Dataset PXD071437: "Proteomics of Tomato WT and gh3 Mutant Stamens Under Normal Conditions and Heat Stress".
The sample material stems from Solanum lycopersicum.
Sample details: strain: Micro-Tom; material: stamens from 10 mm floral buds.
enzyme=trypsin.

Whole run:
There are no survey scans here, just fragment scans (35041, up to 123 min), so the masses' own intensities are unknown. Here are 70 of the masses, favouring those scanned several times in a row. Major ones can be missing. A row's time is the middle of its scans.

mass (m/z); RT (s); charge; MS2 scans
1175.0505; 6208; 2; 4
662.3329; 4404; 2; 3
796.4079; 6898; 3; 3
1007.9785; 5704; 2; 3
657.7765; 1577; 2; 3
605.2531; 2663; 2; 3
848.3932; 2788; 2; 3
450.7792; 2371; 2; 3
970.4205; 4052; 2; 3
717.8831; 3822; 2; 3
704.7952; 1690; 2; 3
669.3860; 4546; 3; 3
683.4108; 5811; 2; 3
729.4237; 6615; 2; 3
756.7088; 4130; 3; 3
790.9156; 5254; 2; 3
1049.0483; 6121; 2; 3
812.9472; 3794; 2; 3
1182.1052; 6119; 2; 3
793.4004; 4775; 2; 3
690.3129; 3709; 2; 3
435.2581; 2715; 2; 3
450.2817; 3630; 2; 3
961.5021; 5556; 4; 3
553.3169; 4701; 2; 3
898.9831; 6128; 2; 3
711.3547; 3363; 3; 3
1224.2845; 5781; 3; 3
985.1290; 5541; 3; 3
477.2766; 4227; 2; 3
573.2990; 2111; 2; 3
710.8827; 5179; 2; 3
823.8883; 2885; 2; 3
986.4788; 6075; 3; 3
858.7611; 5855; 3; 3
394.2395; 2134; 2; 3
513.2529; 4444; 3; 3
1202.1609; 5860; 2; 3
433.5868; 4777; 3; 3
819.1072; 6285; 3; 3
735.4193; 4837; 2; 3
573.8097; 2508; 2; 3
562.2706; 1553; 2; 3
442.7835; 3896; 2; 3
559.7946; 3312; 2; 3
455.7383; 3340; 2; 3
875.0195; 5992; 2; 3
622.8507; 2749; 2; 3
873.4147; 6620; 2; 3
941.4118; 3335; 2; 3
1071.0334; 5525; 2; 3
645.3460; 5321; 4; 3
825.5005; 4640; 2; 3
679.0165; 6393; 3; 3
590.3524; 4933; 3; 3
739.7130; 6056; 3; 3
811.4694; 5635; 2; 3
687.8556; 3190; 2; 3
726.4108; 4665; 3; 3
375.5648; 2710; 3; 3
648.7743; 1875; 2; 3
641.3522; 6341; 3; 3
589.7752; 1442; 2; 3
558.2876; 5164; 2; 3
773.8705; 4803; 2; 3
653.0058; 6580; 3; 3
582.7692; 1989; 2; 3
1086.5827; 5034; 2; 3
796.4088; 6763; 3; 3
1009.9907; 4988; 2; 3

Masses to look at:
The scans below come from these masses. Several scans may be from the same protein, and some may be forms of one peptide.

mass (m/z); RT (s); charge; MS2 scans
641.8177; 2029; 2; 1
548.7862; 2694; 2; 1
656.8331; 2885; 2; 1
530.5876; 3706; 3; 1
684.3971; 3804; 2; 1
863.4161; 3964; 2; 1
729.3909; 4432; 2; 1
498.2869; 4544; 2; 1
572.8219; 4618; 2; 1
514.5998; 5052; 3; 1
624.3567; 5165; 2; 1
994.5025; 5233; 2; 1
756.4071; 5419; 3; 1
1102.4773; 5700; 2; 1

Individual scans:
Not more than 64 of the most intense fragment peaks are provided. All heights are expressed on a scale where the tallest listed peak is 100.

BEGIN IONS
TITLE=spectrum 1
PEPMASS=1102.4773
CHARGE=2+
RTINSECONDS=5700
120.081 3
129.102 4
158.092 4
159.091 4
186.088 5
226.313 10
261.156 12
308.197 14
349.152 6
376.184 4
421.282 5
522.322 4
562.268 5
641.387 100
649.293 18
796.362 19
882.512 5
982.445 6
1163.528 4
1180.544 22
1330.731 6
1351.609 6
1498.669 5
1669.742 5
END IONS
Peptide matches: {"NADSFGNFGNPTWFSWDNK": 0.99}
Peak annotations: 1180.544 = y9; 796.362 = y6; 649.293 = y5; 261.156 = y2; 1351.609 = y11; 982.445 = y7; 1669.742 = y14; 562.268 = y4; 186.088 = b2; 1498.669 = y12; 1163.528 = y9-NH3; 158.092 = a2; 376.184 = y3; 159.091 = Imm-W; 129.102 = y1-H2O; 120.081 = Imm-F

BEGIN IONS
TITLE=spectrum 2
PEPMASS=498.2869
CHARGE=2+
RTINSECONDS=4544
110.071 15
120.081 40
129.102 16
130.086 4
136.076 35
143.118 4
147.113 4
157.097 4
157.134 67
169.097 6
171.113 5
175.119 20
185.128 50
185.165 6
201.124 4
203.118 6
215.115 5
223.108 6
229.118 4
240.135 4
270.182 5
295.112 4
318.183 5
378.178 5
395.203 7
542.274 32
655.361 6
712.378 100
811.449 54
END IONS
Peptide matches: {"ALVGLFYGR": 0.99}
Peak annotations: 712.378 = y6; 157.134 = a2; 811.449 = y7; 185.128 = b2; 120.081 = Imm-F; 136.076 = Imm-Y; 542.274 = y4; 175.119 = y1; 129.102 = int VG-CO; 395.203 = y3; 655.361 = y5; 378.178 = y3-NH3; 318.183 = int GLF; 171.113 = int GL; 270.182 = int LVG; 215.115 = y2-NH3; 157.097 = int VG; 143.118 = int GL-CO

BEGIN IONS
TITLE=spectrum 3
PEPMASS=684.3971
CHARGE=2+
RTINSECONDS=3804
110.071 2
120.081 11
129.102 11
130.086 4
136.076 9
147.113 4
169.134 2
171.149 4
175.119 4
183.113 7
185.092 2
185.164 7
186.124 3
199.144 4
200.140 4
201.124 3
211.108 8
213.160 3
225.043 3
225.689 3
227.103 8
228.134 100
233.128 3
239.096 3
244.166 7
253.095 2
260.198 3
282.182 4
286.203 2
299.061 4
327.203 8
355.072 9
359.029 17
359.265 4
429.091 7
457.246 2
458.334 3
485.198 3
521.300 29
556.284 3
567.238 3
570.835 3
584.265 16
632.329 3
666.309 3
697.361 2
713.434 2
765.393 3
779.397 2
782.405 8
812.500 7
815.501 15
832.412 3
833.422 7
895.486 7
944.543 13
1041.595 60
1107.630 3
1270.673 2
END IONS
Peptide matches: {"LNVPEGSNVVVLK": 0.99}
Peak annotations: 228.134 = b2; 1041.595 = y10; 521.300 = y10^2; 584.265 = int PEGSNV; 815.501 = y8; 944.543 = y9; 129.102 = y1-H2O; 211.108 = b2-NH3; 327.203 = b3; 227.103 = int PE; 185.164 = int VL-CO; 200.140 = a2; 147.113 = y1; 171.149 = int VV-CO; 359.265 = y3; 199.144 = int VV; 130.086 = y1-NH3; 458.334 = y4; 260.198 = y2; 485.198 = int PEGSN; 213.160 = int VL; 570.835 = y11^2

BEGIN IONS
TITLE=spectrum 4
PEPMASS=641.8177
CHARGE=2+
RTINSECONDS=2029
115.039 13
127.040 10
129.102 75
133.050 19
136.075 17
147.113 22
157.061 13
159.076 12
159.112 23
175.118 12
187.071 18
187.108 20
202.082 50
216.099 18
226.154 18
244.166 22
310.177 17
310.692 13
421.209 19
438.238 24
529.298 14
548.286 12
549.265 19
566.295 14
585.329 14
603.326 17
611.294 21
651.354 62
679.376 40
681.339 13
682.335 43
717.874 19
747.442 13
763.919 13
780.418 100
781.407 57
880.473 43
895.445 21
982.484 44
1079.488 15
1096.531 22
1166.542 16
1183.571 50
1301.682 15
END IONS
Peptide matches: {"VSNSDTLQQYK": 0.99}
Peak annotations: 780.418 = y6; 129.102 = y1-H2O; 1183.571 = y10; 202.082 = int SN; 982.484 = y8; 679.376 = y5; 438.238 = y3; 159.112 = a2; 1096.531 = y9; 147.113 = y1; 895.445 = y7; 187.108 = b2; 549.265 = y4-NH3; 421.209 = y3-NH3; 136.075 = Imm-Y; 310.177 = y2; 1166.542 = y10-NH3; 1079.488 = y9-NH3; 566.295 = y4; 548.286 = y4-H2O

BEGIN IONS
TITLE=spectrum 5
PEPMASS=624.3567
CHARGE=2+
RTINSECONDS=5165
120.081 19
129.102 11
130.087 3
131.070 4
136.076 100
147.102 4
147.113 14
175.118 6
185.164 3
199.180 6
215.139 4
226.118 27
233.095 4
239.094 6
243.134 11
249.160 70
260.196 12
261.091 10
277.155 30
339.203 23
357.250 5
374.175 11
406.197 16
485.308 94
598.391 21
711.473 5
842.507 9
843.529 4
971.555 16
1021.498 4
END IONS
Peptide matches: {"YLEMIIPQIK": 0.99}
Peak annotations: 136.076 = Imm-Y; 485.308 = y4; 249.160 = a2; 277.155 = b2; 226.118 = int PQ; 339.203 = int IPQ; 598.391 = y5; 971.555 = y8; 406.197 = b3; 147.113 = y1; 260.196 = y2; 129.102 = y1-H2O; 374.175 = int LEM; 243.134 = int LE; 261.091 = int EM; 842.507 = y7; 711.473 = y6; 215.139 = int LE-CO; 233.095 = int EM-CO; 130.087 = y1-NH3

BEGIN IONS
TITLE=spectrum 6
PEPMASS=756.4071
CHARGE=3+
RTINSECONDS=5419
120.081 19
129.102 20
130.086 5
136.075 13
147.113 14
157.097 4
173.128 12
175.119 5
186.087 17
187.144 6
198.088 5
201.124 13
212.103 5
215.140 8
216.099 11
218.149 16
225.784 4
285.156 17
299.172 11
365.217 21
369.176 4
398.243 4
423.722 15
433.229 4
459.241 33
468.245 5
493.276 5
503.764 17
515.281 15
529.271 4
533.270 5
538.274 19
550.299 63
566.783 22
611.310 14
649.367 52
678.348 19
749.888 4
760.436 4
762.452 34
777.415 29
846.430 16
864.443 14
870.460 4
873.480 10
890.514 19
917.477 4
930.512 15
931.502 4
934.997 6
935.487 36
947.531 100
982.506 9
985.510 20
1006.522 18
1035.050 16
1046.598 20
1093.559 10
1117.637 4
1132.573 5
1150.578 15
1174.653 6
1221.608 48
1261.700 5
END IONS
Peptide matches: {"KGETVYVSAASGAVGQLVGQFAK": 0.99}
Peak annotations: 947.531 = y9; 550.299 = y5; 649.367 = y6; 1221.608 = b13; 935.487 = b9; 762.452 = y7; 459.241 = b9-H2O^2; 777.415 = b7; 566.783 = b12-H2O^2; 365.217 = y3; 129.102 = y1-H2O; 1046.598 = y10; 120.081 = Imm-F; 678.348 = b6; 890.514 = y8; 538.274 = b11-H2O^2; 1006.522 = b10; 285.156 = int VGQ; 186.087 = int GQ; 503.764 = b10^2; 846.430 = b8-H2O; 218.149 = y2; 930.512 = y9-NH3; 515.281 = b5; 1150.578 = b12; 423.722 = b8-H2O^2; 864.443 = b8; 611.310 = b13^2; 147.113 = y1; 136.075 = Imm-Y; 201.124 = y2-NH3; 299.172 = int GQL; 216.099 = int ASG; 1093.559 = b11; 873.480 = y8-NH3; 1174.653 = y12; 198.088 = int ASG-H2O; 1261.700 = y13; 533.270 = y5-NH3; 1132.573 = b12-H2O; 130.086 = y1-NH3; 468.245 = b9^2; 493.276 = y4; 917.477 = b9-H2O; 398.243 = int VGQL; 1117.637 = y11; 157.097 = int VG

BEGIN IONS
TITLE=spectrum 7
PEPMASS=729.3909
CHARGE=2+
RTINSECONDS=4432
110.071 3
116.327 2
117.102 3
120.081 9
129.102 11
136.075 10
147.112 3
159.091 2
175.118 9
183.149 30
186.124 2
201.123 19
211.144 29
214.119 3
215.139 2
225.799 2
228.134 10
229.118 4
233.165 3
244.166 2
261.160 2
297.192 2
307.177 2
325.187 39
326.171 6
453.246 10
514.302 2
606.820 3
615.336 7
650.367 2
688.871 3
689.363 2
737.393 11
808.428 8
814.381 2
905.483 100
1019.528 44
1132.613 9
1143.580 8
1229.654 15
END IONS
Peptide matches: {"DIPLNPASNTFIR": 0.99}
Peak annotations: 905.483 = y8; 1019.528 = y9; 325.187 = int PLN; 183.149 = int IP-CO; 211.144 = int IP; 201.123 = a2; 1229.654 = y11; 737.393 = y6; 228.134 = int LN; 453.246 = y8^2; 120.081 = Imm-F; 175.118 = y1; 1132.613 = y10; 808.428 = b8; 615.336 = y11^2; 326.171 = b3; 229.118 = b2; 606.820 = y11-NH3^2; 233.165 = int FI-CO; 650.367 = y5; 261.160 = int FI

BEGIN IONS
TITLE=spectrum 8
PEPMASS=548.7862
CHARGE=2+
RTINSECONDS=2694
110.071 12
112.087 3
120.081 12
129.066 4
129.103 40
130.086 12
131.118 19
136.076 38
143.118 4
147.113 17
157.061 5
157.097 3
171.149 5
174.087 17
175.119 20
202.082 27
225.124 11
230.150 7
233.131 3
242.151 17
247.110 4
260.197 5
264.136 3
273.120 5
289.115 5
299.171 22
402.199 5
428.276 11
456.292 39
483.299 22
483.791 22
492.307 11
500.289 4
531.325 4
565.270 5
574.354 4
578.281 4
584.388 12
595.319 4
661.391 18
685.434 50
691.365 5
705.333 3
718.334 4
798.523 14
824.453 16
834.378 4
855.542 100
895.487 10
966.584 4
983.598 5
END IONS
Peptide matches: {"NSAYSSNLLK": 0.99}
Peak annotations: 129.103 = y1-H2O; 136.076 = Imm-Y; 202.082 = b2; 661.391 = y6; 147.113 = y1; 174.087 = a2; 824.453 = y7; 130.086 = y1-NH3; 895.487 = y8; 260.197 = y2; 273.120 = b3; 289.115 = int SSN; 402.199 = int SSNL; 574.354 = y5

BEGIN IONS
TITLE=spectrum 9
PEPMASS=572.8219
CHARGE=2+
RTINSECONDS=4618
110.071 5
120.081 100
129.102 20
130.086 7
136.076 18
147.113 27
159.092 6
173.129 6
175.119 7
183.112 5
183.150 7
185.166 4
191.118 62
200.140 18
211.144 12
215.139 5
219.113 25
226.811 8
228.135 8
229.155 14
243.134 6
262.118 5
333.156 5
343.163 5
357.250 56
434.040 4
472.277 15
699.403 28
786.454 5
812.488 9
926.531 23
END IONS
Peptide matches: {"AFNINLDPIK": 0.99}
Peak annotations: 120.081 = Imm-F; 191.118 = a2; 357.250 = y3; 699.403 = y6; 147.113 = y1; 219.113 = b2; 926.531 = y8; 129.102 = y1-H2O; 200.140 = int NI-CO; 472.277 = y4; 211.144 = int PI; 812.488 = y7; 228.135 = int NI; 130.086 = y1-NH3; 183.150 = int PI-CO; 333.156 = b3; 262.118 = int FN; 343.163 = int NLD

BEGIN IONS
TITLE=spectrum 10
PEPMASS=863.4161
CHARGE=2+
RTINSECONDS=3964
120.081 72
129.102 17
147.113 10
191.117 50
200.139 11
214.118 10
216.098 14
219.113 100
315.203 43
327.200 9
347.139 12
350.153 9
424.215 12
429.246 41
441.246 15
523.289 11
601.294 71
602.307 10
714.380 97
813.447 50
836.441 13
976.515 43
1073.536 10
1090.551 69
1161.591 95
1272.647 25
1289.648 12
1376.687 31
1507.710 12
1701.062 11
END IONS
Peptide matches: {"FAMSQANYVLGDNPAK": 0.99}
Peak annotations: 219.113 = b2; 714.380 = y7; 1161.591 = y11; 120.081 = Imm-F; 601.294 = y6; 1090.551 = y10; 813.447 = y8; 191.117 = a2; 315.203 = y3; 976.515 = y9; 429.246 = y4; 1376.687 = y13; 129.102 = y1-H2O; 216.098 = int SQ; 347.139 = int MSQ; 1507.710 = y14; 1289.648 = y12; 200.139 = y2-H2O; 1073.536 = y10-NH3; 147.113 = y1; 350.153 = b3

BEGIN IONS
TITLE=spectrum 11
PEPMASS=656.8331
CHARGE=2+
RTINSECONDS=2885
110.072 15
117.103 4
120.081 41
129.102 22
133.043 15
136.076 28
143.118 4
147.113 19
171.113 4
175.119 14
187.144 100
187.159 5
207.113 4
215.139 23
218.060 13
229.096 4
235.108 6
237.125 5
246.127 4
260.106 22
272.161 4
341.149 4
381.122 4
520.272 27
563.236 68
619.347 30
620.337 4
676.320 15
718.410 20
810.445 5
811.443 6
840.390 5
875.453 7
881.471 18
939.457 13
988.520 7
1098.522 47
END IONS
Peptide matches: {"TLGC(+57.02)YVVGSAGTK": 0.99}
Peak annotations: 187.144 = a2; 1098.522 = y11; 619.347 = y7; 136.076 = Imm-Y; 520.272 = y6; 215.139 = b2; 129.102 = y1-H2O; 718.410 = y8; 147.113 = y1; 881.471 = y9; 133.043 = Imm-C(cam); 218.060 = int GC(+57.02); 381.122 = int GC(+57.02)Y; 272.161 = b3; 143.118 = int LG-CO; 171.113 = int LG

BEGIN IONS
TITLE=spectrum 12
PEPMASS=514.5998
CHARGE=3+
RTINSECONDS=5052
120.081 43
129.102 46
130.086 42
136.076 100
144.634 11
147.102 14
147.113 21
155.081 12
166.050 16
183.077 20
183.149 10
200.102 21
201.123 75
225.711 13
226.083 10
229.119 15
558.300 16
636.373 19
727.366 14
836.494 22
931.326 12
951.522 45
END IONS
Peptide matches: {"AQDLYDSIKDFVK": 0.90}
Peak annotations: 136.076 = Imm-Y; 201.123 = int SI; 129.102 = y1-H2O; 951.522 = y8; 120.081 = Imm-F; 130.086 = y1-NH3; 836.494 = y7; 147.113 = y1; 200.102 = b2; 183.077 = b2-NH3; 636.373 = y5; 229.119 = int DL; 727.366 = y12-NH3^2

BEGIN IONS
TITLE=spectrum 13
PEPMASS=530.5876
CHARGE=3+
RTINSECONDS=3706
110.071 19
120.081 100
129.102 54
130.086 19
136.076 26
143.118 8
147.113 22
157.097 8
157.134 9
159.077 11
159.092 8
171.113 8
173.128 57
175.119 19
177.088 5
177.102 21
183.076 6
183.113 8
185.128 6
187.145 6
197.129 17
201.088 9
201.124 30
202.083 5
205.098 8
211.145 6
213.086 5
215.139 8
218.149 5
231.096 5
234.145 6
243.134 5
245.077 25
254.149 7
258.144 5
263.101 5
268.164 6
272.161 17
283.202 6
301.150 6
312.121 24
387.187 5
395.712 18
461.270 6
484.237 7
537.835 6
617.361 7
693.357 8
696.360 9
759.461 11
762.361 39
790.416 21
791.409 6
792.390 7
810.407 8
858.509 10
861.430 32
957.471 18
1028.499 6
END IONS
Peptide matches: {"LGFDEAFNYKEEK": 0.98}
Peak annotations: 120.081 = Imm-F; 129.102 = y1-H2O; 762.361 = b7-H2O; 136.076 = Imm-Y; 147.113 = y1; 130.086 = y1-NH3; 957.471 = y7; 696.360 = y5; 143.118 = a2; 810.407 = y6; 171.113 = b2; 792.390 = y6-H2O; 1028.499 = y8; 387.187 = y3-H2O; 258.144 = y2-H2O

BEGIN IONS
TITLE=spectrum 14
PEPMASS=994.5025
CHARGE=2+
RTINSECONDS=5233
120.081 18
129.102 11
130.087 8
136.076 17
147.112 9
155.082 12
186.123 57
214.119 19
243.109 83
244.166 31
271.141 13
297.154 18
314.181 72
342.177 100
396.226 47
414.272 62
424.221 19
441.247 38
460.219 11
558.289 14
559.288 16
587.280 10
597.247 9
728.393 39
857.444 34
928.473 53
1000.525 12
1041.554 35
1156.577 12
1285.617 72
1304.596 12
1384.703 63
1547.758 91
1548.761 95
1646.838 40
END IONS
Peptide matches: {"AGNVVYVEDIAEGLENAPK": 0.99}
Peak annotations: 342.177 = b4; 1548.761 = y14 13C; 1547.758 = y14; 243.109 = b3; 314.181 = a4; 1285.617 = y12; 1384.703 = y13; 186.123 = int NV-CO; 928.473 = y9; 1646.838 = y15; 728.393 = y7; 441.247 = b5; 1041.554 = y10; 857.444 = y8; 244.166 = y2; 214.119 = int NV; 424.221 = b5-NH3; 136.076 = Imm-Y; 558.289 = y5; 271.141 = int GNV; 1156.577 = y11; 129.102 = y1-H2O; 587.280 = b6-NH3; 147.112 = y1; 130.087 = y1-NH3

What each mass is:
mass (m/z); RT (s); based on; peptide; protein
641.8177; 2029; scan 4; VSNSDTLQQYK; Endoglucanase (A0A3Q7GBV0)
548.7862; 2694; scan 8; NSAYSSNLLK; Endoglucanase (A0A3Q7GBV0)
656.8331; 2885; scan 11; TLGC(+57.02)YVVGSAGTK; Enoyl reductase (ER) domain-containing protein (A0A3Q7J4Q6)
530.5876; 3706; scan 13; LGFDEAFNYKEEK; Enoyl reductase (ER) domain-containing protein (A0A3Q7J4Q6)
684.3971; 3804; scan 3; LNVPEGSNVVVLK; Enoyl reductase (ER) domain-containing protein (A0A3Q7J4Q6)
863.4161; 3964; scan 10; FAMSQANYVLGDNPAK; Endoglucanase (A0A3Q7GBV0)
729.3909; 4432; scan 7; DIPLNPASNTFIR; Alpha/beta hydrolase fold-3 domain-containing protein (A0A3Q7ELK6)
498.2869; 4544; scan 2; ALVGLFYGR; Enoyl reductase (ER) domain-containing protein (A0A3Q7J4Q6)
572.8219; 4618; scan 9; AFNINLDPIK; Alpha/beta hydrolase fold-3 domain-containing protein (A0A3Q7ELK6)
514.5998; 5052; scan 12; AQDLYDSIKDFVK; Alpha/beta hydrolase fold-3 domain-containing protein (A0A3Q7ELK6)
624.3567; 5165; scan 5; YLEMIIPQIK; Enoyl reductase (ER) domain-containing protein (A0A3Q7J4Q6)
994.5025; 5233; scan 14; AGNVVYVEDIAEGLENAPK; Enoyl reductase (ER) domain-containing protein (A0A3Q7J4Q6)
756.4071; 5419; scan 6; KGETVYVSAASGAVGQLVGQFAK; Enoyl reductase (ER) domain-containing protein (A0A3Q7J4Q6)
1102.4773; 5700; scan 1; NADSFGNFGNPTWFSWDNK; Endoglucanase (A0A3Q7GBV0)

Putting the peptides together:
- Scans 1, 4, 8 and 10: 4 peptides of Endoglucanase (LOC101259149, A0A3Q7GBV0). These scans cover residues 215-224, 284-302, 320-330 and 405-420 of its 519 residues.
- Scans 2, 3, 5, 6, 11, 13 and 14: 7 peptides of Enoyl reductase (ER) domain-containing protein (A0A3Q7J4Q6). These scans cover residues 36-48, 293-302, 465-500, 510-522 and 616-643 of its 655 residues.
- Scans 7, 9 and 12: 3 peptides of Alpha/beta hydrolase fold-3 domain-containing protein (LOC101244417, A0A3Q7ELK6). These scans cover residues 58-70, 186-195 and 315-327 of its 339 residues.